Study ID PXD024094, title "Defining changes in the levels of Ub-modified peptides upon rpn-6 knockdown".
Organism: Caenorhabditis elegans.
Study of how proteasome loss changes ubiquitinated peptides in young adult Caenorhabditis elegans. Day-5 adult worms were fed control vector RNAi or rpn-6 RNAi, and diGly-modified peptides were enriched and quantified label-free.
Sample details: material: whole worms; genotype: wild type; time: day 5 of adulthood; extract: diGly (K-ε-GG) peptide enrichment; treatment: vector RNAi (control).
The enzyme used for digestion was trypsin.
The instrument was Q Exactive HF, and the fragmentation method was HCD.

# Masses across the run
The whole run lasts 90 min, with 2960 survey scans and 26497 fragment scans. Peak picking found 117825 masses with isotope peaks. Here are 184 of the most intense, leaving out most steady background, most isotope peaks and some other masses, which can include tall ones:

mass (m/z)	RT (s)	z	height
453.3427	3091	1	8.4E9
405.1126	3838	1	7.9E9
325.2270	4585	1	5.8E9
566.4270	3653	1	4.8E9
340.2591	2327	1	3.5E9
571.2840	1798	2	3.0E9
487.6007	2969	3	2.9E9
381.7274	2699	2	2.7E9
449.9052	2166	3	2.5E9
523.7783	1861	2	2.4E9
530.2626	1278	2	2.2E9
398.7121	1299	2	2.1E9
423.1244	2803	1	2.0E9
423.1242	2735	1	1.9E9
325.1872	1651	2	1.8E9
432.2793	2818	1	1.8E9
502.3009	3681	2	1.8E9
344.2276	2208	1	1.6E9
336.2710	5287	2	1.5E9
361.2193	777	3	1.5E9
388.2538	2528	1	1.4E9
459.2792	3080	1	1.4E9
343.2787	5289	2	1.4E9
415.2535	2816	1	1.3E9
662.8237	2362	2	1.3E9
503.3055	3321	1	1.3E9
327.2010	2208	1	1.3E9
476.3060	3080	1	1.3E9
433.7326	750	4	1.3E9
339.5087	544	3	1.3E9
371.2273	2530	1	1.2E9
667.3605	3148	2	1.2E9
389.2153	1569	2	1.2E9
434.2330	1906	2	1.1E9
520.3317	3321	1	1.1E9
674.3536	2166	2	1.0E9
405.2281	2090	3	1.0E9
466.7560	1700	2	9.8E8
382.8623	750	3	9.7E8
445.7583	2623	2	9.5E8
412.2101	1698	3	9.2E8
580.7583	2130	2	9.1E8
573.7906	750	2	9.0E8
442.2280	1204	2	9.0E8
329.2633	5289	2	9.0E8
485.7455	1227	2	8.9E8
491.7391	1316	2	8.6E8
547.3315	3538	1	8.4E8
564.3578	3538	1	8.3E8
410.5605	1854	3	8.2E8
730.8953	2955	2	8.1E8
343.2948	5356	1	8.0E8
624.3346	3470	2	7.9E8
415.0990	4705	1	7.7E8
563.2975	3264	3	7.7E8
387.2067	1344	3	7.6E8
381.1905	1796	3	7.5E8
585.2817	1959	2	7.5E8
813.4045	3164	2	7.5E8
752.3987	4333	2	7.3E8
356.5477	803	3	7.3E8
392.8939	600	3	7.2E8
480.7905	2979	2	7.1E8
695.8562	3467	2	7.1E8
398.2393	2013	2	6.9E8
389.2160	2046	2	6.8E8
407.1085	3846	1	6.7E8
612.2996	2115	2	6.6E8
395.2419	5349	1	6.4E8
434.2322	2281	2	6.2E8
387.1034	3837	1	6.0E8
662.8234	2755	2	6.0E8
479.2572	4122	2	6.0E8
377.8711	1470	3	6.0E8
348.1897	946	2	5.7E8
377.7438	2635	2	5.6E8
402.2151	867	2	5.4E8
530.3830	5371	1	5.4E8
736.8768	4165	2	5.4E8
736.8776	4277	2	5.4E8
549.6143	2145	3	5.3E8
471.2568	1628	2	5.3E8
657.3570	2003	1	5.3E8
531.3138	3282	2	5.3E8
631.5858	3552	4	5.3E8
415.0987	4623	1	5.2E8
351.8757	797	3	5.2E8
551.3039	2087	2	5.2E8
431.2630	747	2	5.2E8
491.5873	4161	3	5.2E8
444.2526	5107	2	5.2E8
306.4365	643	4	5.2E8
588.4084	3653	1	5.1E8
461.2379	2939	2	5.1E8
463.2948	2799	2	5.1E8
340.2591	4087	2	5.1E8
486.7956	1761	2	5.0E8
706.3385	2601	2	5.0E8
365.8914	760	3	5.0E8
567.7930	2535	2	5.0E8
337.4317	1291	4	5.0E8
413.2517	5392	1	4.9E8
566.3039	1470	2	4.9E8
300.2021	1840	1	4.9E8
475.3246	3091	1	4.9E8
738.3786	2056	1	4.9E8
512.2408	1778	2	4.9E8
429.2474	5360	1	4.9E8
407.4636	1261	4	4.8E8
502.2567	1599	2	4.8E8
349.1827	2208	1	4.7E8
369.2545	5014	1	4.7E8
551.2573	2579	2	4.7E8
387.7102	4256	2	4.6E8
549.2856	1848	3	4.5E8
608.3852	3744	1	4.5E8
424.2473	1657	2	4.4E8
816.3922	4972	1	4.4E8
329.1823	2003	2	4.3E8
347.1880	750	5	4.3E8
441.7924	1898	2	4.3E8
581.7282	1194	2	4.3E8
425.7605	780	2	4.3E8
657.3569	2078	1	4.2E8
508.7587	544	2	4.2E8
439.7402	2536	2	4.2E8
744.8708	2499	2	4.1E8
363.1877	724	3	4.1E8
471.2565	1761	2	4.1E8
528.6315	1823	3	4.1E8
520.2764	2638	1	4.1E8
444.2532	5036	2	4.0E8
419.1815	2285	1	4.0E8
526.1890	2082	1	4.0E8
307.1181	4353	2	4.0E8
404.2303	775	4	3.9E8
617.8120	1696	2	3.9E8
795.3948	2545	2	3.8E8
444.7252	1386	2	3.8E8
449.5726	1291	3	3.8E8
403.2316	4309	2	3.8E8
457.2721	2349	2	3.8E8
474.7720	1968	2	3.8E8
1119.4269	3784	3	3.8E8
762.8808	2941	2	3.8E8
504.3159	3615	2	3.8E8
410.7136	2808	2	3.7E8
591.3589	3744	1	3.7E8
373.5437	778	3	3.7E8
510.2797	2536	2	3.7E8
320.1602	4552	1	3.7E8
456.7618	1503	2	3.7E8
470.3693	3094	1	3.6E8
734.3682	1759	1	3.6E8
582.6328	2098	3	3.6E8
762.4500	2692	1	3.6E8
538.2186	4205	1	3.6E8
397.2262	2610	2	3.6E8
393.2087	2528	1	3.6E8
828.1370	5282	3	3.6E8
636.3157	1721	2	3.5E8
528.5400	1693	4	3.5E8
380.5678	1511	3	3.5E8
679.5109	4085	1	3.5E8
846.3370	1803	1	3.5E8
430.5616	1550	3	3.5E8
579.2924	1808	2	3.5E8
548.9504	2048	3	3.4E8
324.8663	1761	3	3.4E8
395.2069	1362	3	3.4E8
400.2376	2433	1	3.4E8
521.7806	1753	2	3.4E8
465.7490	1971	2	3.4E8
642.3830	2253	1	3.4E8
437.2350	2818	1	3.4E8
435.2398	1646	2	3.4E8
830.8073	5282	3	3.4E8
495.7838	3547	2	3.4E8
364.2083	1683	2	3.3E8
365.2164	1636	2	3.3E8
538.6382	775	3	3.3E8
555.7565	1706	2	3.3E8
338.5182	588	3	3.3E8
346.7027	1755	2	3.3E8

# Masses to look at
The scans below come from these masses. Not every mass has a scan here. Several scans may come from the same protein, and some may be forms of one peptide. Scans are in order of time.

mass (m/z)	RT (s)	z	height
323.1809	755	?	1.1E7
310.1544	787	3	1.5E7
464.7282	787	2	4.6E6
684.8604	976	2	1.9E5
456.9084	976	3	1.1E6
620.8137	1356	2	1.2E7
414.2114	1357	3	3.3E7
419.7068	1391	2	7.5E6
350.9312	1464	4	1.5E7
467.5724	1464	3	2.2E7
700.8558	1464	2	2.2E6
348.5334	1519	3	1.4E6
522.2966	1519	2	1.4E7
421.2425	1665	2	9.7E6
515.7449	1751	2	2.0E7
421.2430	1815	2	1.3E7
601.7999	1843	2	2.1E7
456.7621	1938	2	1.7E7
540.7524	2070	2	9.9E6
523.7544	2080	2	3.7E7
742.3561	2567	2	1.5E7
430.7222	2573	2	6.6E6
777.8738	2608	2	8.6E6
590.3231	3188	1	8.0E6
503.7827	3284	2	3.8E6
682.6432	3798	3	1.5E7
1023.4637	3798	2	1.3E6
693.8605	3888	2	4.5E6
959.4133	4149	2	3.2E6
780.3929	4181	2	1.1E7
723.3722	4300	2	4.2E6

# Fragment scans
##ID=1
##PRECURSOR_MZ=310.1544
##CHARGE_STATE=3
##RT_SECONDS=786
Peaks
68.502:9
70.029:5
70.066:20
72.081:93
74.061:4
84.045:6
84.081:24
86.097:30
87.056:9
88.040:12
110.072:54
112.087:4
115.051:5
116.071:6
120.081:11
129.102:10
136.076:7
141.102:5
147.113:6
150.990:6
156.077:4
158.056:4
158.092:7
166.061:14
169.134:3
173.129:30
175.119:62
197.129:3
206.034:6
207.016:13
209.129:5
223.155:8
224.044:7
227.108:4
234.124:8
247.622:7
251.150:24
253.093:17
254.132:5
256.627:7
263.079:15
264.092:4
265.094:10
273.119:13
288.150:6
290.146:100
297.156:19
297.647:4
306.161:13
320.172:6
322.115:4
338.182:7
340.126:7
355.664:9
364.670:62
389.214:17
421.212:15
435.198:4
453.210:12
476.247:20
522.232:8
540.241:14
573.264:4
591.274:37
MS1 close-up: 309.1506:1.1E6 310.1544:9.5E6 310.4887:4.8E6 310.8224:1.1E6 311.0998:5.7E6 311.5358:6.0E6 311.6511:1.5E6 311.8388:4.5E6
Top candidate: SLHDSVDR (almost certain)
Assignments:
| m/z | ion |
|---|---|
| 290.146 | y2 |
| 72.081 | Imm-V |
| 175.119 | y1 |
| 364.670 | y6++ |
| 110.072 | Imm-H |
| 591.274 | y5 |
| 173.129 | a2 |
| 86.097 | Imm-L/I |
| 251.150 | int(LH) |
| 476.247 | y4 |
| 253.093 | int(HD) |
| 389.214 | y3 |
| 421.212 | y7++ |
| 540.241 | b5 |
| 273.119 | y2-NH3 |
| 88.040 | Imm-D |
| 453.210 | b4 |
| 355.664 | y6-H2O++ |
| 522.232 | b5-H2O |
| 223.155 | int(LH-CO) |
| 338.182 | b3 |
| 340.126 | int(HDS) |
| 158.092 | y1-NH3 |
| 320.172 | b3-H2O |
| 435.198 | b4-H2O |
| 112.087 | Imm-R-NH3 |
| 227.108 | b4++ |
| 573.264 | y5-H2O |
| 322.115 | int(HDS-H2O) |

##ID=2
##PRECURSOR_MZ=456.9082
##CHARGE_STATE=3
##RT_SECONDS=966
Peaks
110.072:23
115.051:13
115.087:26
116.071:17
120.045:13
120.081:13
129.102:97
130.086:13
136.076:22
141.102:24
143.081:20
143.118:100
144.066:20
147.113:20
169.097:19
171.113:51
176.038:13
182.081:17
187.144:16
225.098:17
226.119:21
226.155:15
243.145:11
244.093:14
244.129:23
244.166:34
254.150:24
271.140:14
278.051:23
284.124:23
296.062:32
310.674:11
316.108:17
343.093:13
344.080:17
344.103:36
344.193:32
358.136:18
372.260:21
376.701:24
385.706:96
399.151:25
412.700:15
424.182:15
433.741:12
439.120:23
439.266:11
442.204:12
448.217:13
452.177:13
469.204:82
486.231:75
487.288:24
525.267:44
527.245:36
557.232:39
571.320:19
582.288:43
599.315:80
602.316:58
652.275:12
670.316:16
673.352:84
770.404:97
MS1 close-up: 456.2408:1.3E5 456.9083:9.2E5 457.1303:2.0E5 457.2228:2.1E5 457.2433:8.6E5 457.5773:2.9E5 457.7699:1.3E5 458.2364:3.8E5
Top candidate: KNENLPADDKPK (almost certain)
Assignments:
| m/z | ion |
|---|---|
| 770.404 | y7 |
| 129.102 | y1-H2O |
| 385.706 | y7++ |
| 673.352 | y6 |
| 469.204 | b4-NH3 |
| 599.315 | b5 |
| 486.231 | b4 |
| 602.316 | y5 |
| 582.288 | b5-NH3 |
| 527.245 | int(PADDK) |
| 244.166 | y2 |
| 344.193 | a3 |
| 399.151 | int(PADD) |
| 487.288 | y4 |
| 141.102 | int(PA-CO) |
| 376.701 | y7-H2O++ |
| 244.129 | int(DK) |
| 284.124 | int(PAD) |
| 226.119 | b2-NH3 |
| 372.260 | y3 |
| 147.113 | y1 |
| 169.097 | int(PA) |
| 571.320 | a5 |
| 358.136 | int(NEN) |
| 226.155 | y2-H2O |
| 244.093 | int(NE) |
| 130.086 | y1-NH3 |
| 243.145 | b2 |

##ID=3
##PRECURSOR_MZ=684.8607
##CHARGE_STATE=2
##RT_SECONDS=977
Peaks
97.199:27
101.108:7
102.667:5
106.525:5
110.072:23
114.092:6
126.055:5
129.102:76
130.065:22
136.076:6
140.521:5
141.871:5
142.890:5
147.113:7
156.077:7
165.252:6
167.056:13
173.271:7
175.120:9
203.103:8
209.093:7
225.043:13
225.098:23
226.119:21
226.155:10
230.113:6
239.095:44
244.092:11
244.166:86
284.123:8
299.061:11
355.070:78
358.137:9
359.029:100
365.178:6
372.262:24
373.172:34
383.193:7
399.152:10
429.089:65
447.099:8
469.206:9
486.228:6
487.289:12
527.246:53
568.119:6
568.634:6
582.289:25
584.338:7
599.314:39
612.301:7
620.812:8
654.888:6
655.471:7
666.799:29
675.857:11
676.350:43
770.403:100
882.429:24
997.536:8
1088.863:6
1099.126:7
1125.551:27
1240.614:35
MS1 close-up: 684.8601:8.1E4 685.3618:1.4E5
The same neutral mass as scan 2, at another charge and at about the same time. The peaks in common include scan 2's b4, b5, y1, y2, y3, y4 and y7.
Top candidate: KNENLPADDKPK (almost certain)
Assignments:
| m/z | ion |
|---|---|
| 770.403 | y7 |
| 244.166 | y2 |
| 129.102 | y1-H2O |
| 527.246 | int(PADDK) |
| 676.350 | precursor-NH3++ |
| 599.314 | b5 |
| 1240.614 | y11 |
| 1125.551 | b10 |
| 582.289 | b5-NH3 |
| 372.262 | y3 |
| 882.429 | b8 |
| 226.119 | b2-NH3 |
| 487.289 | y4 |
| 675.857 | precursor-H2O++ |
| 226.155 | y2-H2O |
| 399.152 | int(PADD) |
| 469.206 | b4-NH3 |
| 358.137 | int(NEN) |
| 620.812 | y11++ |
| 284.123 | int(PAD) |
| 997.536 | y9 |
| 612.301 | y11-NH3++ |
| 147.113 | y1 |
| 101.108 | a1 |
| 486.228 | b4 |

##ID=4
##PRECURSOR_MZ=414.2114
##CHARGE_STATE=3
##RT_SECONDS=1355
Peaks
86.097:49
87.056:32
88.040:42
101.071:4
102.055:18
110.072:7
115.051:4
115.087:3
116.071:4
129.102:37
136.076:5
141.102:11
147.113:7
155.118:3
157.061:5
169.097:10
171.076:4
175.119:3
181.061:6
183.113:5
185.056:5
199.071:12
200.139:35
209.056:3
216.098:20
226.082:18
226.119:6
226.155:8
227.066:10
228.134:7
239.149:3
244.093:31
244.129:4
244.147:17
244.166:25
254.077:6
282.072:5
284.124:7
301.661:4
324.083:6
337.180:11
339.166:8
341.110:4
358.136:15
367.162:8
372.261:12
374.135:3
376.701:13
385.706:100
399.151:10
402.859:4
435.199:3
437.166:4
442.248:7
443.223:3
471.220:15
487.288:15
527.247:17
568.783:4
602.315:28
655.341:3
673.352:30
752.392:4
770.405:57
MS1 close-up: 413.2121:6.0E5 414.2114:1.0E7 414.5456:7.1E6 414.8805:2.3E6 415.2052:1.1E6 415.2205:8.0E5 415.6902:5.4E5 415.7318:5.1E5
Against scan 2, the neutral mass is about 128.09 Da lighter. The peaks in common include scan 2's y1, y2, y3, y4, y5, y6, y7 and y7++. Moved by the same mass: scan 2's b4 to 358.136 (b3 here), b5 to 471.220 (b4 here).
Top candidate: NENLPADDKPK (almost certain)
Assignments:
| m/z | ion |
|---|---|
| 385.706 | y7++ |
| 770.405 | y7 |
| 86.097 | Imm-L/I |
| 88.040 | Imm-D |
| 129.102 | y1-H2O |
| 200.139 | int(NL-CO) |
| 87.056 | a1 |
| 244.093 | b2 |
| 673.352 | y6 |
| 602.315 | y5 |
| 244.166 | y2 |
| 216.098 | a2 |
| 226.082 | b2-H2O |
| 102.055 | Imm-E |
| 527.247 | int(PADDK) |
| 244.147 | y4++ |
| 358.136 | b3 |
| 487.288 | y4 |
| 471.220 | b4 |
| 376.701 | y7-H2O++ |
| 372.261 | y3 |
| 141.102 | int(PA-CO) |
| 337.180 | y6++ |
| 227.066 | b2-NH3 |
| 399.151 | int(PADD) |
| 169.097 | int(PA) |
| 226.155 | y2-H2O |
| 284.124 | int(PAD) |
| 442.248 | y8++ |
| 228.134 | int(NL) |
| 147.113 | y1 |
| 341.110 | b3-NH3 |
| 244.129 | int(DK) |
| 752.392 | y7-H2O |
| 301.661 | y5++ |
| 443.223 | a4 |
| 655.341 | y6-H2O |

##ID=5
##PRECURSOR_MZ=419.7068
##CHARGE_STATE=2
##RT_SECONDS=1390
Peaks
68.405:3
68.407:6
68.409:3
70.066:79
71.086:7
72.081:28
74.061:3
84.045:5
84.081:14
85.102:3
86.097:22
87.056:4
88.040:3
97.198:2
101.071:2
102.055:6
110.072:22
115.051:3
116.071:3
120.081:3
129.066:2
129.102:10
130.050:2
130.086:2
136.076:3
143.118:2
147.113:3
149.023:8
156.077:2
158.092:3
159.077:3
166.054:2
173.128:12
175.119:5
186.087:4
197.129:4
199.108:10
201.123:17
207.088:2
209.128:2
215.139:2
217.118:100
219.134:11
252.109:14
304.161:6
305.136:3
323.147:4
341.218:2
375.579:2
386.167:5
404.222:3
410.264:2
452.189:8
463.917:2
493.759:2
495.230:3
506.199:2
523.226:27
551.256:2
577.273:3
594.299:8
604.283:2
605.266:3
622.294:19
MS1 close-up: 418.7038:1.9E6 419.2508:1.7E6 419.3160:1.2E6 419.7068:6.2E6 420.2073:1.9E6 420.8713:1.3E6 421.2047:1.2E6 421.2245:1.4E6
Top candidate: HNAEAVPT (highly likely)
Assignments:
| m/z | ion |
|---|---|
| 217.118 | y2 |
| 70.066 | Imm-P |
| 72.081 | Imm-V |
| 523.226 | b5 |
| 110.072 | Imm-H |
| 622.294 | b6 |
| 252.109 | b2 |
| 199.108 | y2-H2O |
| 594.299 | a6 |
| 452.189 | b4 |
| 102.055 | y1-H2O |
| 84.045 | Imm-E-H2O |
| 386.167 | int(NAEA) |
| 87.056 | Imm-N |
| 186.087 | int(NA) |
| 323.147 | b3 |
| 197.129 | int(VP) |
| 158.092 | int(NA-CO) |
| 74.061 | Imm-T |
| 305.136 | b3-H2O |
| 605.266 | b6-NH3 |
| 495.230 | a5 |
| 506.199 | b5-NH3 |
| 604.283 | b6-H2O |

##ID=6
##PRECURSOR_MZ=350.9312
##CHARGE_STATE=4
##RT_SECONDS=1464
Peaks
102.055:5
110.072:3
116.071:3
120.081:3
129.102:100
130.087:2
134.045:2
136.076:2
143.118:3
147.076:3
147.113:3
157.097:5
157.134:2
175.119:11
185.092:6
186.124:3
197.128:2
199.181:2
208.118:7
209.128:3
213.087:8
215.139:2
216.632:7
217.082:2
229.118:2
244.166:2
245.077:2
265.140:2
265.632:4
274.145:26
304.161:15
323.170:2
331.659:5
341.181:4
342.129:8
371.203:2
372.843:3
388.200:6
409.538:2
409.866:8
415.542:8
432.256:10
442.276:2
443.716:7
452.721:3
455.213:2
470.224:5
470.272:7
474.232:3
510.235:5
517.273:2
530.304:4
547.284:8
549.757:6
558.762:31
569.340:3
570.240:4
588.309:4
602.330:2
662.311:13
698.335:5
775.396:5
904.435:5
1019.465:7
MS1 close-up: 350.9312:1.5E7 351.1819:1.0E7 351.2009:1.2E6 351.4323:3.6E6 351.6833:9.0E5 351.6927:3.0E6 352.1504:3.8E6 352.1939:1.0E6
Top candidate: GVKPDELDDKER (almost certain)
Assignments:
| m/z | ion |
|---|---|
| 129.102 | a2 |
| 558.762 | y9++ |
| 274.145 | y4++ |
| 304.161 | y2 |
| 662.311 | y5 |
| 175.119 | y1 |
| 432.256 | y3 |
| 213.087 | int(PD) |
| 342.129 | int(PDE) |
| 547.284 | y4 |
| 415.542 | y10+++ |
| 216.632 | y3++ |
| 1019.465 | y8 |
| 208.118 | y3-NH3++ |
| 443.716 | y7-H2O++ |
| 388.200 | y6++ |
| 549.757 | y9-H2O++ |
| 185.092 | int(PD-CO) |
| 510.235 | y8++ |
| 775.396 | y6 |
| 102.055 | Imm-E |
| 331.659 | y5++ |
| 157.097 | b2 |
| 904.435 | y7 |
| 470.224 | int(KPDE) |
| 265.632 | y4-NH3++ |
| 341.181 | int(KPD) |
| 570.240 | int(PDELD) |
| 452.721 | y7++ |
| 372.843 | y9+++ |
| 455.213 | int(PDEL) |
| 217.082 | int(DE-CO) |
| 409.538 | b11+++ |
| 265.140 | y4-H2O++ |
| 245.077 | int(DE) |
| 229.118 | int(LD) |

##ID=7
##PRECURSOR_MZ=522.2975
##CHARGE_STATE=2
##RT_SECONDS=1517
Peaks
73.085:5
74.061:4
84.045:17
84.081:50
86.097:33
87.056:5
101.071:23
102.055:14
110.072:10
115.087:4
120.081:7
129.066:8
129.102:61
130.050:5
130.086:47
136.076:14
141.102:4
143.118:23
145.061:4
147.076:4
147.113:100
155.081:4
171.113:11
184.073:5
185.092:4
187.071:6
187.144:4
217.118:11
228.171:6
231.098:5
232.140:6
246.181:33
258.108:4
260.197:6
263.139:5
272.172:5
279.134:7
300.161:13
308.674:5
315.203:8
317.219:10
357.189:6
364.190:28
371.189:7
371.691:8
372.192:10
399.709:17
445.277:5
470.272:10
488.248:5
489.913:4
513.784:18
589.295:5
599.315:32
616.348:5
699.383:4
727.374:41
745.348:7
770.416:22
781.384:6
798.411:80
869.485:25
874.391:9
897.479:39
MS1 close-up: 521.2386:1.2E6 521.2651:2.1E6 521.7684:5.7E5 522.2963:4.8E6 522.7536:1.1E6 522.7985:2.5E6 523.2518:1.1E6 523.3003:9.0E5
Top candidate: RAELEQAVK (almost certain)
Assignments:
| m/z | ion |
|---|---|
| 147.113 | y1 |
| 798.411 | b7 |
| 129.102 | y1-H2O |
| 84.081 | Imm-K-NH3 |
| 130.086 | y1-NH3 |
| 727.374 | b6 |
| 897.479 | b8 |
| 246.181 | y2 |
| 86.097 | Imm-L/I |
| 599.315 | b5 |
| 364.190 | b6++ |
| 869.485 | a8 |
| 101.071 | Imm-Q |
| 143.118 | int(AV-CO) |
| 770.416 | a7 |
| 513.784 | precursor-NH3++ |
| 399.709 | b7++ |
| 84.045 | Imm-E-H2O |
| 102.055 | Imm-E |
| 300.161 | b5++ |
| 171.113 | int(AV) |
| 470.272 | b4 |
| 317.219 | y3 |
| 357.189 | b3 |
| 228.171 | y2-H2O |
| 781.384 | b7-NH3 |
| 445.277 | y4 |
| 258.108 | int(EQ) |
| 699.383 | a6 |

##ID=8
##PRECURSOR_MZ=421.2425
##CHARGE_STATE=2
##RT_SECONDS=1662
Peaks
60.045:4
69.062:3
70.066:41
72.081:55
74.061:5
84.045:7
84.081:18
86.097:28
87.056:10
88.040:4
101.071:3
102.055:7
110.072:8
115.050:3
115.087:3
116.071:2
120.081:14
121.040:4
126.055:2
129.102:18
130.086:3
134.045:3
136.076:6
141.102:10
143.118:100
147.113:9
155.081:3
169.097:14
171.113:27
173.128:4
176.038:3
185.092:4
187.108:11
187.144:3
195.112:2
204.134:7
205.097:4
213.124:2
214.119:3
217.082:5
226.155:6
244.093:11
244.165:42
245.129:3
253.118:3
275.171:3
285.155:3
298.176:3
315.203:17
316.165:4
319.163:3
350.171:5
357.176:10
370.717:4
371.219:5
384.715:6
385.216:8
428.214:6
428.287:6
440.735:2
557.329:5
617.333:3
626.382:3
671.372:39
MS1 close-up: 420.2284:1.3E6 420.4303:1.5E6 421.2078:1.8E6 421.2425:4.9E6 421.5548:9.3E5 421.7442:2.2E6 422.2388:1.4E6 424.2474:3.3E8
Top candidate: AVNEIAPK (almost certain)
Assignments:
| m/z | ion |
|---|---|
| 143.118 | a2 |
| 72.081 | Imm-V |
| 244.165 | y2 |
| 70.066 | Imm-P |
| 671.372 | y6 |
| 86.097 | Imm-L/I |
| 171.113 | b2 |
| 129.102 | y1-H2O |
| 84.081 | Imm-K-NH3 |
| 315.203 | y3 |
| 169.097 | int(AP) |
| 244.093 | int(NE) |
| 357.176 | int(NEI) |
| 141.102 | int(AP-CO) |
| 87.056 | Imm-N |
| 147.113 | y1 |
| 84.045 | Imm-E-H2O |
| 102.055 | Imm-E |
| 226.155 | y2-H2O |
| 428.287 | y4 |
| 428.214 | int(NEIA) |
| 557.329 | y5 |
| 285.155 | b3 |
| 130.086 | y1-NH3 |
| 298.176 | y3-NH3 |
| 214.119 | int(VN) |

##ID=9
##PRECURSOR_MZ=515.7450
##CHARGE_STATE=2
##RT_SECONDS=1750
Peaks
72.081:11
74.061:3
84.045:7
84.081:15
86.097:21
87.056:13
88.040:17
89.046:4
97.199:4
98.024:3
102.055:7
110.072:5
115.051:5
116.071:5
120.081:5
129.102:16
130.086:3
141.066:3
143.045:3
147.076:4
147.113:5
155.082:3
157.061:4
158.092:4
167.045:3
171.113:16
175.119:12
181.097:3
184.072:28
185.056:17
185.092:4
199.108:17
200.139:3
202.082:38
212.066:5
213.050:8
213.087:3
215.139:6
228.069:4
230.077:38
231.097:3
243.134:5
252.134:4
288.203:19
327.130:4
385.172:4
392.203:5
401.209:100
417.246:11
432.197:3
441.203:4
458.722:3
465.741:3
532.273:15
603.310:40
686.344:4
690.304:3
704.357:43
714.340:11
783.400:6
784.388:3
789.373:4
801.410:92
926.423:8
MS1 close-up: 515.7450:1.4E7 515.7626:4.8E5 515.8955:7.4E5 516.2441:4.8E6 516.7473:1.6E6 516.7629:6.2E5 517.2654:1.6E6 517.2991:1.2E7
Top candidate: NDPTADELR (almost certain)
Assignments:
| m/z | ion |
|---|---|
| 401.209 | y7++ |
| 801.410 | y7 |
| 704.357 | y6 |
| 603.310 | y5 |
| 230.077 | b2 |
| 202.082 | a2 |
| 86.097 | Imm-L/I |
| 288.203 | y2 |
| 88.040 | Imm-D |
| 199.108 | int(PT) |
| 171.113 | int(PT-CO) |
| 532.273 | y4 |
| 87.056 | a1 |
| 175.119 | y1 |
| 417.246 | y3 |
| 213.050 | b2-NH3 |
| 102.055 | Imm-E |
| 84.045 | Imm-E-H2O |
| 215.139 | int(EL-CO) |
| 783.400 | y7-H2O |
| 243.134 | int(EL) |
| 212.066 | b2-H2O |
| 392.203 | y7-H2O++ |
| 158.092 | y1-NH3 |
| 327.130 | b3 |
| 185.092 | int(DP-CO) |
| 686.344 | y6-H2O |
| 385.172 | int(DPTA) |
| 213.087 | int(DP) |
| 458.722 | y8++ |
| 74.061 | Imm-T |
| 784.388 | y7-NH3 |
| 181.097 | int(PT-H2O) |

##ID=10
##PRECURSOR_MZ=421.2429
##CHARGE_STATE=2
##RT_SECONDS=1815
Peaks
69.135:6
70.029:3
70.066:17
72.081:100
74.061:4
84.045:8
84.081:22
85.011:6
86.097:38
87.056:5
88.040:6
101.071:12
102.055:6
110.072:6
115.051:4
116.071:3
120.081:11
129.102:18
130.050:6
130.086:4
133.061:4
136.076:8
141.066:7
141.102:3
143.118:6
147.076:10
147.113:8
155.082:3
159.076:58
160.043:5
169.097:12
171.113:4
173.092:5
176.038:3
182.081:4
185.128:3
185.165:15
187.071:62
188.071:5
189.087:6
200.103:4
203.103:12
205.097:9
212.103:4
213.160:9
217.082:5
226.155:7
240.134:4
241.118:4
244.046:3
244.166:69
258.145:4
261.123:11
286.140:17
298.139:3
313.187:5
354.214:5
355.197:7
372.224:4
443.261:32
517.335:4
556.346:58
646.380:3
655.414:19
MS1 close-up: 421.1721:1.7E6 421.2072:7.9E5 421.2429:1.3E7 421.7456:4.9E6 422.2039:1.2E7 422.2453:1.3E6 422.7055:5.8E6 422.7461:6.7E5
Top candidate: DAVLAQPK (almost certain)
Assignments:
| m/z | ion |
|---|---|
| 72.081 | Imm-V |
| 244.166 | y2 |
| 187.071 | b2 |
| 556.346 | y5 |
| 159.076 | a2 |
| 86.097 | Imm-L/I |
| 443.261 | y4 |
| 84.081 | Imm-K-NH3 |
| 655.414 | y6 |
| 129.102 | y1-H2O |
| 286.140 | b3 |
| 70.066 | Imm-P |
| 185.165 | int(VL-CO) |
| 101.071 | Imm-Q |
| 213.160 | int(VL) |
| 84.045 | Imm-Q-NH3 |
| 147.113 | y1 |
| 226.155 | y2-H2O |
| 355.197 | y3-NH3 |
| 143.118 | int(AV-CO) |
| 88.040 | a1 |
| 313.187 | int(LAQ) |
| 354.214 | y3-H2O |
| 130.086 | y1-NH3 |
| 258.145 | a3 |
| 372.224 | y3 |
| 171.113 | int(AV) |
| 200.103 | int(AQ) |
| 185.128 | int(LA) |

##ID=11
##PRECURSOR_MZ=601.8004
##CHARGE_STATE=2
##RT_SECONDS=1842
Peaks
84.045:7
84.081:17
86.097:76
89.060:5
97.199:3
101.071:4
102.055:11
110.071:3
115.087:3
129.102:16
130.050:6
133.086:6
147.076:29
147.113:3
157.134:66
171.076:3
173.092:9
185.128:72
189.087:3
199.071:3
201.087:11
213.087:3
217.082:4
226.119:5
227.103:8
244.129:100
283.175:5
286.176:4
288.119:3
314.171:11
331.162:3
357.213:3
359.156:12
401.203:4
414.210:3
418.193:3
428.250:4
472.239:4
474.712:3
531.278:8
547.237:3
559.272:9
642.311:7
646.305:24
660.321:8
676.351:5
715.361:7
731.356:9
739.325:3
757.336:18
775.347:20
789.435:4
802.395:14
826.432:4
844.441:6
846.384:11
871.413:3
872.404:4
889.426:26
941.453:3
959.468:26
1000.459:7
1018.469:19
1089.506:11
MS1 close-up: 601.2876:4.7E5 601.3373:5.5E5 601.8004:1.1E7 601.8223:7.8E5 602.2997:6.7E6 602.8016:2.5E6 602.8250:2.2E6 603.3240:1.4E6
Top candidate: LAESSDKIDPQ (almost certain)
Assignments:
| m/z | ion |
|---|---|
| 244.129 | y2 |
| 86.097 | Imm-L/I |
| 185.128 | b2 |
| 157.134 | a2 |
| 147.076 | y1 |
| 959.468 | b9 |
| 889.426 | y8 |
| 1018.469 | y9 |
| 84.081 | Imm-K-NH3 |
| 802.395 | y7 |
| 359.156 | y3 |
| 102.055 | Imm-E |
| 1089.506 | y10 |
| 314.171 | b3 |
| 201.087 | int(AE) |
| 731.356 | b7 |
| 173.092 | int(AE-CO) |
| 227.103 | y2-NH3 |
| 1000.459 | y9-H2O |
| 715.361 | y6 |
| 84.045 | Imm-E-H2O |
| 130.050 | y1-NH3 |
| 844.441 | b8 |
| 226.119 | y2-H2O |
| 217.082 | int(ES) |
| 472.239 | y4 |
| 286.176 | a3 |
| 826.432 | b8-H2O |
| 872.404 | y8-NH3 |
| 101.071 | Imm-Q |
| 401.203 | b4 |
| 331.162 | int(SDK) |
| 357.213 | int(DKI) |
| 418.193 | int(SSDK) |
| 414.210 | b8-NH3++ |
| 213.087 | int(DP) |
| 199.071 | int(ES-H2O) |
| 871.413 | y8-H2O |
| 288.119 | int(AES) |
| 941.453 | b9-H2O |
| 189.087 | int(ES-CO) |

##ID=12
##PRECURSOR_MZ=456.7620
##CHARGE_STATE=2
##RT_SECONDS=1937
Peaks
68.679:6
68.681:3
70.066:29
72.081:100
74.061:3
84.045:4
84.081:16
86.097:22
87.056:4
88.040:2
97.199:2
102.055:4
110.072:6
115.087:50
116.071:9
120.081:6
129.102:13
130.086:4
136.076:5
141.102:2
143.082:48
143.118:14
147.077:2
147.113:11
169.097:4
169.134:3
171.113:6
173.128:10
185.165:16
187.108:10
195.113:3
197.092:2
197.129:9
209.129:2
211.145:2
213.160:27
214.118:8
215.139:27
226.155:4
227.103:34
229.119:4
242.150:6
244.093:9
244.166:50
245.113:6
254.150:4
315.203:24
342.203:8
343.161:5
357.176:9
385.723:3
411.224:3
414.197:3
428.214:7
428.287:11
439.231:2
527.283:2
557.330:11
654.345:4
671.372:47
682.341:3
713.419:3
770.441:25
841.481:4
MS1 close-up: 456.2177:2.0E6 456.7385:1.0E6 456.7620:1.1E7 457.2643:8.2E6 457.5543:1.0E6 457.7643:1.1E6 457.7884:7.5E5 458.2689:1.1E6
Relative to scan 8, this peptide measures about 71.04 Da heavier. The peaks in common include that scan's y1, y2, y3, y4, y5 and y6. Shifted by that mass: scan 8's b2 to 242.150 (b3 here).
Top candidate: AAVNEIAPK (almost certain)
Assignments:
| m/z | ion |
|---|---|
| 72.081 | Imm-V |
| 115.087 | a2 |
| 244.166 | y2 |
| 143.082 | b2 |
| 671.372 | y6 |
| 70.066 | Imm-P |
| 770.441 | y7 |
| 315.203 | y3 |
| 86.097 | Imm-L/I |
| 84.081 | Imm-K-NH3 |
| 143.118 | int(AV-CO) |
| 129.102 | y1-H2O |
| 147.113 | y1 |
| 428.287 | y4 |
| 557.330 | y5 |
| 244.093 | int(NE) |
| 357.176 | int(NEI) |
| 214.118 | int(VN) |
| 428.214 | int(NEIA) |
| 171.113 | int(AV) |
| 242.150 | b3 |
| 343.161 | int(VNE) |
| 226.155 | y2-H2O |
| 169.097 | int(AP) |
| 102.055 | Imm-E |
| 130.086 | y1-NH3 |
| 84.045 | Imm-E-H2O |
| 841.481 | y8 |
| 654.345 | y6-NH3 |
| 87.056 | Imm-N |
| 411.224 | int(EIAP) |
| 385.723 | y7++ |
| 414.197 | int(AVNE) |
| 141.102 | int(AP-CO) |

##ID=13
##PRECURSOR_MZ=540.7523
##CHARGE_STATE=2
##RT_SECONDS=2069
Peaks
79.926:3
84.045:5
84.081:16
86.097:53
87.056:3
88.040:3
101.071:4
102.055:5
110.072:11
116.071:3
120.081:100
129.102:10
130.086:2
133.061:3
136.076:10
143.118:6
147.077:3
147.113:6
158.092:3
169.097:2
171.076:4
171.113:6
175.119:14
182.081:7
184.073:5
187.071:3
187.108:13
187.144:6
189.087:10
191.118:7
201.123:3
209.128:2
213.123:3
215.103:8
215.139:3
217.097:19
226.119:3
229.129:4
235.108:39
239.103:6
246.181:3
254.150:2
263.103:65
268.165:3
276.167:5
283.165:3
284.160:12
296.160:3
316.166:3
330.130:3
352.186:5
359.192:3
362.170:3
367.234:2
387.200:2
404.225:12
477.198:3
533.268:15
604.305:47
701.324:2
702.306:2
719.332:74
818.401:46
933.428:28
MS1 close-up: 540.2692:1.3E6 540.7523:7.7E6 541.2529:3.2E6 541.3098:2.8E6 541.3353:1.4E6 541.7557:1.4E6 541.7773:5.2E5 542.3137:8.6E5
Top candidate: FDVDAEQTR (almost certain)
Assignments:
| m/z | ion |
|---|---|
| 120.081 | Imm-F |
| 719.332 | y6 |
| 263.103 | b2 |
| 604.305 | y5 |
| 818.401 | y7 |
| 235.108 | a2 |
| 933.428 | y8 |
| 533.268 | y4 |
| 175.119 | y1 |
| 187.108 | int(DV-CO) |
| 404.225 | y3 |
| 215.103 | int(DV) |
| 84.045 | Imm-E-H2O |
| 276.167 | y2 |
| 102.055 | Imm-E |
| 101.071 | Imm-Q |
| 88.040 | Imm-D |
| 158.092 | y1-NH3 |
| 362.170 | b3 |
| 330.130 | int(DVD) |
| 477.198 | b4 |
| 187.071 | int(DA) |
| 701.324 | y6-H2O |
| 387.200 | y3-NH3 |
| 702.306 | y6-NH3 |

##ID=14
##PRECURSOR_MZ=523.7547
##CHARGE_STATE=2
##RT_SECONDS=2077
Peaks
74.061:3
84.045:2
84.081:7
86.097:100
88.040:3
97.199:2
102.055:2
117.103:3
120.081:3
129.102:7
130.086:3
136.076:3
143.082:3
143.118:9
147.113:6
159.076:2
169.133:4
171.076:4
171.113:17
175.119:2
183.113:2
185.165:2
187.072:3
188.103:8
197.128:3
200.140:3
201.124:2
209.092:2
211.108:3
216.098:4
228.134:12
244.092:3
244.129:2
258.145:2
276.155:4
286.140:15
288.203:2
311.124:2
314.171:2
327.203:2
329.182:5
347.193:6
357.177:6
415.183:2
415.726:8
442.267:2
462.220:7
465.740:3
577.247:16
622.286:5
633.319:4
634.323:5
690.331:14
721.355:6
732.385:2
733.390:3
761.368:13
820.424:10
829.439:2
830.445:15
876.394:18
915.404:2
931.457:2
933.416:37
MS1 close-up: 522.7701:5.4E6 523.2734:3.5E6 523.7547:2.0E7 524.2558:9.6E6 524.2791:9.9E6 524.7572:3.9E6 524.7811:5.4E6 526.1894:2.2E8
Top candidate: LGDALDDAEK (almost certain)
Assignments:
| m/z | ion |
|---|---|
| 86.097 | Imm-L/I |
| 933.416 | y9 |
| 876.394 | y8 |
| 171.113 | b2 |
| 577.247 | y5 |
| 286.140 | b3 |
| 690.331 | y6 |
| 761.368 | y7 |
| 143.118 | a2 |
| 462.220 | y4 |
| 129.102 | y1-H2O |
| 84.081 | Imm-K-NH3 |
| 147.113 | y1 |
| 357.177 | b4 |
| 347.193 | y3 |
| 329.182 | y3-H2O |
| 276.155 | y2 |
| 130.086 | y1-NH3 |
| 244.092 | int(GDA) |
| 187.072 | int(DA) |
| 88.040 | Imm-D |
| 159.076 | int(DA-CO) |
| 84.045 | Imm-E-H2O |
| 258.145 | a3 |
| 915.404 | y9-H2O |
| 102.055 | Imm-E |
| 415.183 | int(DALD) |

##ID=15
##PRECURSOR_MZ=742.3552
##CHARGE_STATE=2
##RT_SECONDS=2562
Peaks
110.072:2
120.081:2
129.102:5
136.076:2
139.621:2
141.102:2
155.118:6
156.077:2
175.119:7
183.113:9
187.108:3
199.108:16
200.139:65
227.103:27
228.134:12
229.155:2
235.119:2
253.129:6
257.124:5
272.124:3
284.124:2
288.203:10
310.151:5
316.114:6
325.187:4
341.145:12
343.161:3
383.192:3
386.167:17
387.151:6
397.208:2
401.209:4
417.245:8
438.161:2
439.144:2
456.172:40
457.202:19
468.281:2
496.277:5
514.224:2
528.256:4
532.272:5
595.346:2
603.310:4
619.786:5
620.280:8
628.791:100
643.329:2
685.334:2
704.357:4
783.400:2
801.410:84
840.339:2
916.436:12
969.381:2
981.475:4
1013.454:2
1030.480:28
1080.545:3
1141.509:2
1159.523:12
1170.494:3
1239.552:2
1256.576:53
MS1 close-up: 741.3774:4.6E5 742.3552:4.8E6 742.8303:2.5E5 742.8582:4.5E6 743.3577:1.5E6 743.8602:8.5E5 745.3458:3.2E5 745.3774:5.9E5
Relative to scan 9, this peptide measures about 453.22 Da heavier. Recurring here: that scan's y1, y2, y3, y4, y5, y6, y7 and y7++. Shifted by that mass, divided by the ion's charge: that scan's y8++ to 685.334 (y12++ here).
Top candidate: NLPENDPTADELR (almost certain)
Assignments:
| m/z | ion |
|---|---|
| 628.791 | y11++ |
| 801.410 | y7 |
| 200.139 | a2 |
| 1256.576 | y11 |
| 456.172 | int(PEND) |
| 1030.480 | y9 |
| 227.103 | int(PE) |
| 199.108 | int(PT) |
| 228.134 | b2 |
| 916.436 | y8 |
| 341.145 | int(PEN) |
| 1159.523 | y10 |
| 288.203 | y2 |
| 620.280 | y11-NH3++ |
| 417.245 | y3 |
| 175.119 | y1 |
| 316.114 | int(ADE) |
| 532.272 | y4 |
| 619.786 | y11-H2O++ |
| 704.357 | y6 |
| 401.209 | y7++ |
| 603.310 | y5 |
| 325.187 | b3 |
| 685.334 | y12++ |
| 1239.552 | y11-NH3 |
| 1013.454 | y9-NH3 |
| 1141.509 | y10-H2O |
| 783.400 | y7-H2O |

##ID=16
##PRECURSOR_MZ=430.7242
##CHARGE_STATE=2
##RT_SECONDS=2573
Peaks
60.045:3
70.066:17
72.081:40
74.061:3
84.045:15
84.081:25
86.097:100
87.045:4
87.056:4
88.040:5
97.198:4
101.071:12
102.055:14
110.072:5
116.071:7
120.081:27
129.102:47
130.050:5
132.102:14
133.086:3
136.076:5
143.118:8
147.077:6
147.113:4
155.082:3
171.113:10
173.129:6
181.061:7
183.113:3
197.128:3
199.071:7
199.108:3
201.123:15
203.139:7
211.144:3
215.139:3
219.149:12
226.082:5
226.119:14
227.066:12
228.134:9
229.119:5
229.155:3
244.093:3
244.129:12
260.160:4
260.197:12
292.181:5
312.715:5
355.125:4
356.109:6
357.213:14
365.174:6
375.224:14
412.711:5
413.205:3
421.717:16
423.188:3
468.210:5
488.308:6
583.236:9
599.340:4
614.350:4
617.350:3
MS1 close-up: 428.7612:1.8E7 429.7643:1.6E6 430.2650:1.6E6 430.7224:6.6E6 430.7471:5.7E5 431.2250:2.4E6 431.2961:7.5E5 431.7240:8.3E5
Top candidate: QDELDKL (highly likely)
Assignments:
| m/z | ion |
|---|---|
| 86.097 | Imm-L/I |
| 84.081 | Imm-K-NH3 |
| 421.717 | precursor-H2O++ |
| 84.045 | Imm-E-H2O |
| 375.224 | y3 |
| 357.213 | y3-H2O |
| 102.055 | Imm-E |
| 132.102 | y1 |
| 260.197 | y2 |
| 101.071 | a1 |
| 227.066 | b2-NH3 |
| 583.236 | b5-H2O |
| 488.308 | y4 |
| 365.174 | b6++ |
| 356.109 | b3-NH3 |
| 468.210 | b4-H2O |
| 88.040 | Imm-D |
| 226.082 | b2-H2O |
| 599.340 | y5-H2O |
| 355.125 | b3-H2O |
| 617.350 | y5 |
| 244.093 | b2 |

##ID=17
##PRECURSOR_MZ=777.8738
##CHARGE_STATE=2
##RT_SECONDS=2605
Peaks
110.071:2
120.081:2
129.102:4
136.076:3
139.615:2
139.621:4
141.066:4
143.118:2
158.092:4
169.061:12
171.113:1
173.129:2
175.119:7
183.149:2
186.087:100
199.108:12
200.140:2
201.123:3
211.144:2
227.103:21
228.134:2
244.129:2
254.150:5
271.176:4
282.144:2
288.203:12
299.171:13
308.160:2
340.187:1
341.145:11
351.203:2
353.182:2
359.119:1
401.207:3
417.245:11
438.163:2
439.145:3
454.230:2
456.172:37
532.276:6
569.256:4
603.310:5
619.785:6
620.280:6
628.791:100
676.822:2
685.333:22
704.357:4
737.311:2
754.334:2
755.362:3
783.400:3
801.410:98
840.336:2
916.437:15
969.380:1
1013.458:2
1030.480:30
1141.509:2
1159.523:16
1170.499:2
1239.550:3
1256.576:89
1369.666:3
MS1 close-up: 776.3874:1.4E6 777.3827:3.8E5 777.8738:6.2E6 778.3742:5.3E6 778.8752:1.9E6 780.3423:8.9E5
Against scan 15, the neutral mass is about 71.04 Da heavier. Recurring here: that scan's y7, y7++, y8, y9, y10, y11, y11++ and y12++. Shifted by that mass: that scan's b2 to 299.171 (b3 here).
Top candidate: ANLPENDPTADELR (almost certain)
Assignments:
| m/z | ion |
|---|---|
| 186.087 | b2 |
| 628.791 | y11++ |
| 801.410 | y7 |
| 1256.576 | y11 |
| 456.172 | int(PEND) |
| 1030.480 | y9 |
| 685.333 | y12++ |
| 227.103 | int(PE) |
| 1159.523 | y10 |
| 916.437 | y8 |
| 299.171 | b3 |
| 169.061 | b2-NH3 |
| 199.108 | int(PT) |
| 288.203 | y2 |
| 417.245 | y3 |
| 341.145 | int(PEN) |
| 175.119 | y1 |
| 620.280 | y11-NH3++ |
| 619.785 | y11-H2O++ |
| 532.276 | y4 |
| 603.310 | y5 |
| 271.176 | a3 |
| 158.092 | a2 |
| 704.357 | y6 |
| 401.207 | y7++ |
| 1369.666 | y12 |
| 783.400 | y7-H2O |
| 1239.550 | y11-NH3 |
| 211.144 | int(LP) |
| 1141.509 | y10-H2O |
| 282.144 | b3-NH3 |
| 228.134 | int(NL) |
| 676.822 | y12-NH3++ |
| 200.140 | int(NL-CO) |
| 183.149 | int(LP-CO) |
| 1013.458 | y9-NH3 |
| 737.311 | b7-NH3 |
| 454.230 | int(NLPE) |
| 754.334 | b7 |
| 171.113 | int(PT-CO) |
| 340.187 | int(LPE) |
| 359.119 | int(END) |

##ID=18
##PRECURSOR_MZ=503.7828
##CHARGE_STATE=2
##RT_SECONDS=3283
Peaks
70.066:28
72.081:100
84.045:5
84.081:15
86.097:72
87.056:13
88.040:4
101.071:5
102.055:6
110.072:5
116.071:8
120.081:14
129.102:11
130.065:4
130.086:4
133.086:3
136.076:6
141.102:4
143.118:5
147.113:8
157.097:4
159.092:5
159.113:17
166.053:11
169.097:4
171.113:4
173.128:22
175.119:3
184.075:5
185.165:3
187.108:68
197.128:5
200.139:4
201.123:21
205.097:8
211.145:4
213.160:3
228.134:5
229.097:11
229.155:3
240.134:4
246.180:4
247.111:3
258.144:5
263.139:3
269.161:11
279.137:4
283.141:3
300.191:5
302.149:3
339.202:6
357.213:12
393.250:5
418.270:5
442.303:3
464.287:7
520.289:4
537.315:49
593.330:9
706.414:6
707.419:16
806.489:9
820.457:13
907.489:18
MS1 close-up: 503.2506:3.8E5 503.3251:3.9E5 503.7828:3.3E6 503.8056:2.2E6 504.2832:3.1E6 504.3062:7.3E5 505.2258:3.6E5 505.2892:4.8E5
Top candidate: VSNLEAFVK (almost certain)
Assignments:
| m/z | ion |
|---|---|
| 72.081 | Imm-V |
| 86.097 | Imm-L/I |
| 187.108 | b2 |
| 907.489 | y8 |
| 159.113 | a2 |
| 84.081 | Imm-K-NH3 |
| 120.081 | Imm-F |
| 87.056 | Imm-N |
| 820.457 | y7 |
| 129.102 | y1-H2O |
| 593.330 | y5 |
| 147.113 | y1 |
| 464.287 | y4 |
| 706.414 | y6 |
| 102.055 | Imm-E |
| 84.045 | Imm-E-H2O |
| 393.250 | y3 |
| 228.134 | int(NL) |
| 200.139 | int(NL-CO) |
| 246.180 | y2 |
| 169.097 | b2-H2O |
| 130.086 | y1-NH3 |
| 229.155 | y2-NH3 |
| 283.141 | b3-H2O |

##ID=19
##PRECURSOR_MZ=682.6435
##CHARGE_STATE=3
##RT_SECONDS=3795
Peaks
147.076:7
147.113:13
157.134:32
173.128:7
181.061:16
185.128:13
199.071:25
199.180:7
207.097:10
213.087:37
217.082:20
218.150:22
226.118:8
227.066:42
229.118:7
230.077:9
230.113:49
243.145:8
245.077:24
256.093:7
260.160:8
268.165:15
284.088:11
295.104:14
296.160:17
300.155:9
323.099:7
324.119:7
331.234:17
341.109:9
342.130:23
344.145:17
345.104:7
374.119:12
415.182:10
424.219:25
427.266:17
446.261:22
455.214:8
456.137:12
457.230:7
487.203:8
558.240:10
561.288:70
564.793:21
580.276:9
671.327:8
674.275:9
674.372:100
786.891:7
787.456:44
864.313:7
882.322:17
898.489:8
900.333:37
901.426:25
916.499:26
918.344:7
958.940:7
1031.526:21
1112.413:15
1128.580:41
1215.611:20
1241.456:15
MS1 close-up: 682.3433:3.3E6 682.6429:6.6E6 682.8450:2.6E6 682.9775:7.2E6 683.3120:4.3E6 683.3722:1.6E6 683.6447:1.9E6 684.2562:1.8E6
Top candidate: EDGGDDNKSPDELIDDLAK (almost certain)
Assignments:
| m/z | ion |
|---|---|
| 674.372 | y6 |
| 561.288 | y5 |
| 787.456 | y7 |
| 227.066 | b2-H2O |
| 1128.580 | y10 |
| 900.333 | b9-H2O |
| 213.087 | int(PD) |
| 157.134 | int(LA-CO) |
| 916.499 | y8 |
| 901.426 | y17++ |
| 245.077 | b2 |
| 342.130 | int(PDE) |
| 446.261 | y4 |
| 218.150 | y2 |
| 1031.526 | y9 |
| 564.793 | y10++ |
| 1215.611 | y11 |
| 217.082 | a2 |
| 331.234 | y3 |
| 344.145 | int(IDD) |
| 1241.456 | b12-H2O |
| 1112.413 | b11-H2O |
| 147.113 | y1 |
| 185.128 | int(LA) |
| 456.137 | b5-H2O |
| 284.088 | b3-H2O |
| 415.182 | int(DDLA) |
| 341.109 | b4-H2O |
| 230.077 | int(DN) |
| 300.155 | int(DLA) |
| 898.489 | y8-H2O |
| 243.145 | int(NK) |
| 455.214 | int(PDEL) |
| 229.118 | int(ID) |
| 958.940 | y18++ |
| 918.344 | b9 |
| 345.104 | int(DDN) |
| 786.891 | y14++ |
| 457.230 | int(LIDD) |
| 324.119 | int(PDE-H2O) |

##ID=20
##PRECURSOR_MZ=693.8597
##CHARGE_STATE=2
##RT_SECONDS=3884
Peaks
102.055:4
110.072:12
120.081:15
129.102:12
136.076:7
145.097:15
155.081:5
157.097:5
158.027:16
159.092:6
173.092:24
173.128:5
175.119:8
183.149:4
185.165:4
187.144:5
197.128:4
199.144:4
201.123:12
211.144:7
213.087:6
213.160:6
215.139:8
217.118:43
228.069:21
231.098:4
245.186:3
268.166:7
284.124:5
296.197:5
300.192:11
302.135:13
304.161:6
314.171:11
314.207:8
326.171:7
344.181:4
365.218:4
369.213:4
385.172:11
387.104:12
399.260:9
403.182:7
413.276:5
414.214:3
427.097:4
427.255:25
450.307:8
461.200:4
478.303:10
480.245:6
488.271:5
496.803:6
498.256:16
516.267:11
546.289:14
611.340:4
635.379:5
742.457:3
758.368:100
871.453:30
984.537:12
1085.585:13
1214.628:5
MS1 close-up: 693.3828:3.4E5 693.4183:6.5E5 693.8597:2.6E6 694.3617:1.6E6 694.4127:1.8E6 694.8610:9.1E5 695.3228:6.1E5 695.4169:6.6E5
Top candidate: TAETLIPDLEER (almost certain)
Assignments:
| m/z | ion |
|---|---|
| 758.368 | y6 |
| 871.453 | y7 |
| 173.092 | b2 |
| 498.256 | b5-H2O |
| 145.097 | a2 |
| 546.289 | y4 |
| 302.135 | b3 |
| 1085.585 | y9 |
| 984.537 | y8 |
| 385.172 | b4-H2O |
| 516.267 | b5 |
| 215.139 | int(TL) |
| 175.119 | y1 |
| 326.171 | int(IPD) |
| 403.182 | b4 |
| 211.144 | int(IP) |
| 213.087 | int(PD) |
| 304.161 | y2 |
| 488.271 | a5 |
| 1214.628 | y10 |
| 187.144 | int(TL-CO) |
| 284.124 | b3-H2O |
| 155.081 | b2-H2O |
| 102.055 | Imm-E |
| 183.149 | int(IP-CO) |
| 344.181 | int(ETL) |
| 611.340 | b6-H2O |
| 231.098 | int(ET) |
| 197.128 | int(TL-H2O) |

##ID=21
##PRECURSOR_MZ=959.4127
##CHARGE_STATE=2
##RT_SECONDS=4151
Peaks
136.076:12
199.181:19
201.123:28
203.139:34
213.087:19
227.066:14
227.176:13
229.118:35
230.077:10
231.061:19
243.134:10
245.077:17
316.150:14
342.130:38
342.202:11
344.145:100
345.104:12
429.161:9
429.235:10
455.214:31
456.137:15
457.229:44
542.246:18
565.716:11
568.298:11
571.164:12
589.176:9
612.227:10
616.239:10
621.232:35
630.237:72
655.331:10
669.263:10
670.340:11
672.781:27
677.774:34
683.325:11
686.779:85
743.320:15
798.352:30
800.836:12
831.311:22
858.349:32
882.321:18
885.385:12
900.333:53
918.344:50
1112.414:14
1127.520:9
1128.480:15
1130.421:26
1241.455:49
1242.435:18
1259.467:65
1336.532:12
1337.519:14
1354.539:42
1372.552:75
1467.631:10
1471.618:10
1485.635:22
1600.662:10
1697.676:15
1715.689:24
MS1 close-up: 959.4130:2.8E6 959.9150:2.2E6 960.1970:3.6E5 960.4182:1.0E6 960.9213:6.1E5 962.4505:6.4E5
Against scan 19, the neutral mass is about 128.10 Da lighter. The peaks in common include scan 19's b2 and b9. Shifted by that mass: that scan's y3 to 203.139 (y2 here).
Top candidate: EDGGDDNKSPDELIDDLA (almost certain)
Assignments:
| m/z | ion |
|---|---|
| 344.145 | int(IDD) |
| 686.779 | b13++ |
| 1372.552 | b13 |
| 630.237 | b12++ |
| 1259.467 | b12 |
| 900.333 | b9-H2O |
| 918.344 | b9 |
| 1241.455 | b12-H2O |
| 457.229 | int(LIDD) |
| 1354.539 | b13-H2O |
| 342.130 | int(PDE) |
| 621.232 | b12-H2O++ |
| 229.118 | int(ID) |
| 203.139 | y2 |
| 677.774 | b13-H2O++ |
| 858.349 | b16++ |
| 455.214 | int(PDEL) |
| 201.123 | int(ID-CO) |
| 1130.421 | b11 |
| 1715.689 | b16 |
| 1485.635 | b14 |
| 831.311 | b8 |
| 213.087 | int(PD) |
| 199.181 | int(LI-CO) |
| 231.061 | int(DD) |
| 1242.435 | b12-NH3 |
| 245.077 | b2 |
| 1697.676 | b16-H2O |
| 456.137 | b5-H2O |
| 743.320 | b14++ |
| 227.066 | b2-H2O |
| 1112.414 | b11-H2O |
| 227.176 | int(LI) |
| 800.836 | b15++ |
| 571.164 | b6-H2O |
| 345.104 | int(DDN) |
| 683.325 | int(PDELID) |
| 568.298 | int(PDELI) |
| 342.202 | int(LID) |
| 565.716 | b11++ |
| 230.077 | int(DN) |
| 243.134 | int(EL) |
| 1600.662 | b15 |
| 1467.631 | b14-H2O |
| 429.161 | int(SPDE) |
| 589.176 | b6 |

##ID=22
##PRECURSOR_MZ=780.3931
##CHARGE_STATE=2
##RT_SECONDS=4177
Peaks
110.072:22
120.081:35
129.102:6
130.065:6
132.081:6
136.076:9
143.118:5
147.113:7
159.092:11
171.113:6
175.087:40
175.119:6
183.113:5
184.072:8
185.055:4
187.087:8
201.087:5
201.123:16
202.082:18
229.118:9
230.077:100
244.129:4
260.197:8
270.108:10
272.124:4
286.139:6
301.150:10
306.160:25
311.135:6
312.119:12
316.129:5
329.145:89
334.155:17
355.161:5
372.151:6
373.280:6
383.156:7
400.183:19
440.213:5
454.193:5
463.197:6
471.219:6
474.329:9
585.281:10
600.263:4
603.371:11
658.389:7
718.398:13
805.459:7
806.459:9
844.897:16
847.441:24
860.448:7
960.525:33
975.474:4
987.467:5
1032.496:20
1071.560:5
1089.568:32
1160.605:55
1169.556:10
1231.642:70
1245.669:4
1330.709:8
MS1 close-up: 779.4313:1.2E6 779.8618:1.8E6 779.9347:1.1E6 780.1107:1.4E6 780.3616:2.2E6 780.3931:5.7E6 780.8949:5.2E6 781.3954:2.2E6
Top candidate: NDVAAELEDETLLK (almost certain)
Assignments:
| m/z | ion |
|---|---|
| 230.077 | b2 |
| 329.145 | b3 |
| 1231.642 | y11 |
| 1160.605 | y10 |
| 960.525 | y8 |
| 1089.568 | y9 |
| 847.441 | y7 |
| 400.183 | b4 |
| 202.082 | a2 |
| 718.398 | y6 |
| 312.119 | b3-NH3 |
| 603.371 | y5 |
| 301.150 | a3 |
| 474.329 | y4 |
| 1330.709 | y12 |
| 260.197 | y2 |
| 147.113 | y1 |
| 383.156 | b4-NH3 |
| 129.102 | y1-H2O |
| 373.280 | y3 |
| 311.135 | b3-H2O |
| 171.113 | int(VA) |
| 286.139 | int(DVA) |
| 471.219 | b5 |
| 143.118 | int(VA-CO) |
| 1071.560 | y9-H2O |
| 201.087 | int(AE) |
| 454.193 | b5-NH3 |
| 600.263 | b6 |
| 272.124 | int(AAE) |

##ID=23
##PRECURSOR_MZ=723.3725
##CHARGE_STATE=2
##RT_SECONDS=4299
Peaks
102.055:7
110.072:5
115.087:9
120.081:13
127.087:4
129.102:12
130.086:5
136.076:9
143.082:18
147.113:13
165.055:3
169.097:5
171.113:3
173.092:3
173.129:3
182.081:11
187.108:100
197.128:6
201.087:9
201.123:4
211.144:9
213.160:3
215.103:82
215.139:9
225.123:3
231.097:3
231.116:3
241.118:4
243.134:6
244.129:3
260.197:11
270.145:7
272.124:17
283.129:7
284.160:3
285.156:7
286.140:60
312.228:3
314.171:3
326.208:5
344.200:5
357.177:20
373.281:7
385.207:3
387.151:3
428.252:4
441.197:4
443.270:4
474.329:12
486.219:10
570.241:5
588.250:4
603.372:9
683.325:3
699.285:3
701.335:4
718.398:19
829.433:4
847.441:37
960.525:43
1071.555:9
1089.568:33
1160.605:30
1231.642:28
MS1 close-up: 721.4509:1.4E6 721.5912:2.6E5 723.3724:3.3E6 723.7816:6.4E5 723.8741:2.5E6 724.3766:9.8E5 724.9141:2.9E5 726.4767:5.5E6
Against scan 22, this peptide measures about 114.04 Da lighter. Shared peaks include scan 22's y4, y5, y6, y7, y8, y9, y10 and y11. Shifted by that mass: that scan's b3 to 215.103 (b2 here), b4 to 286.140 (b3 here), b5 to 357.177 (b4 here), b6 to 486.219 (b5 here).
Top candidate: DVAAELEDETLLK (almost certain)
Assignments:
| m/z | ion |
|---|---|
| 187.108 | a2 |
| 215.103 | b2 |
| 286.140 | b3 |
| 960.525 | y8 |
| 847.441 | y7 |
| 1089.568 | y9 |
| 1160.605 | y10 |
| 1231.642 | y11 |
| 357.177 | b4 |
| 718.398 | y6 |
| 143.082 | int(AA) |
| 272.124 | int(AAE) |
| 147.113 | y1 |
| 129.102 | y1-H2O |
| 474.329 | y4 |
| 260.197 | y2 |
| 486.219 | b5 |
| 603.372 | y5 |
| 201.087 | int(AE) |
| 115.087 | int(AA-CO) |
| 1071.555 | y9-H2O |
| 215.139 | int(TL) |
| 102.055 | Imm-E |
| 373.281 | y3 |
| 197.128 | int(TL-H2O) |
| 243.134 | int(EL) |
| 130.086 | y1-NH3 |
| 829.433 | y7-H2O |
| 385.207 | int(AAEL) |
| 314.171 | int(AEL) |
| 171.113 | int(VA) |
| 173.092 | int(AE-CO) |
| 231.097 | int(ET) |
| 225.123 | int(EL-H2O) |

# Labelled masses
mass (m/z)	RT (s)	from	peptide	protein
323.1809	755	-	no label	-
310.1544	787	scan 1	SLHDSVDR	anc-1
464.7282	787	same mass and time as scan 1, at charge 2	SLHDSVDR	anc-1
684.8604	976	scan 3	KNENLPADDKPK	anc-1
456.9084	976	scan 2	KNENLPADDKPK	anc-1
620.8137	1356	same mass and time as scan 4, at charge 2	NENLPADDKPK	anc-1
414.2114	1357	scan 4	NENLPADDKPK	anc-1
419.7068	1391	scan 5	HNAEAVPT	anc-1
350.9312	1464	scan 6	GVKPDELDDKER	anc-1
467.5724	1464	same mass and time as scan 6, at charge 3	GVKPDELDDKER	anc-1
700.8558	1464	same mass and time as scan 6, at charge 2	GVKPDELDDKER	anc-1
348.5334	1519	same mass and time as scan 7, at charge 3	RAELEQAVK	anc-1
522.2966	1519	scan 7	RAELEQAVK	anc-1
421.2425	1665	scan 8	AVNEIAPK	anc-1
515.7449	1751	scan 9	NDPTADELR	anc-1
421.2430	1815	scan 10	DAVLAQPK	anc-1
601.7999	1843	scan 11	LAESSDKIDPQ	anc-1
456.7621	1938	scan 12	AAVNEIAPK	anc-1
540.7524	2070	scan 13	FDVDAEQTR	anc-1
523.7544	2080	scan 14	LGDALDDAEK	anc-1
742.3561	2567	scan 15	NLPENDPTADELR	anc-1
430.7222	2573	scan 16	QDELDKL	anc-1
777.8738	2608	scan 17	ANLPENDPTADELR	anc-1
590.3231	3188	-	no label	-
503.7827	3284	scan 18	VSNLEAFVK	anc-1
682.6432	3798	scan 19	EDGGDDNKSPDELIDDLAK	anc-1
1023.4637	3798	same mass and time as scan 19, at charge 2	EDGGDDNKSPDELIDDLAK	anc-1
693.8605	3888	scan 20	TAETLIPDLEER	anc-1
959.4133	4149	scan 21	EDGGDDNKSPDELIDDLA	anc-1
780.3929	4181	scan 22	NDVAAELEDETLLK	anc-1
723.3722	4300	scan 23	DVAAELEDETLLK	anc-1

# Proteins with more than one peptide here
- Scans 1, 2, 3, 4, 5, 6, 7, 8, 9, 10, 11, 12, 13, 14, 15, 16, 17, 18, 19, 20, 21, 22 and 23: 22 peptides of Nuclear anchorage protein 1 (anc-1, Q9N4M4). These scans cover residues 3057-3068, 3073-3081, 3091-3097, 3107-3116, 3231-3241, 3362-3370, 3411-3424, 3472-3490, 3504-3515, 3536-3544, 3551-3558, 3575-3582, 3621-3632, 3658-3665, 3715-3723 and 3731-3744 of its 8545 residues.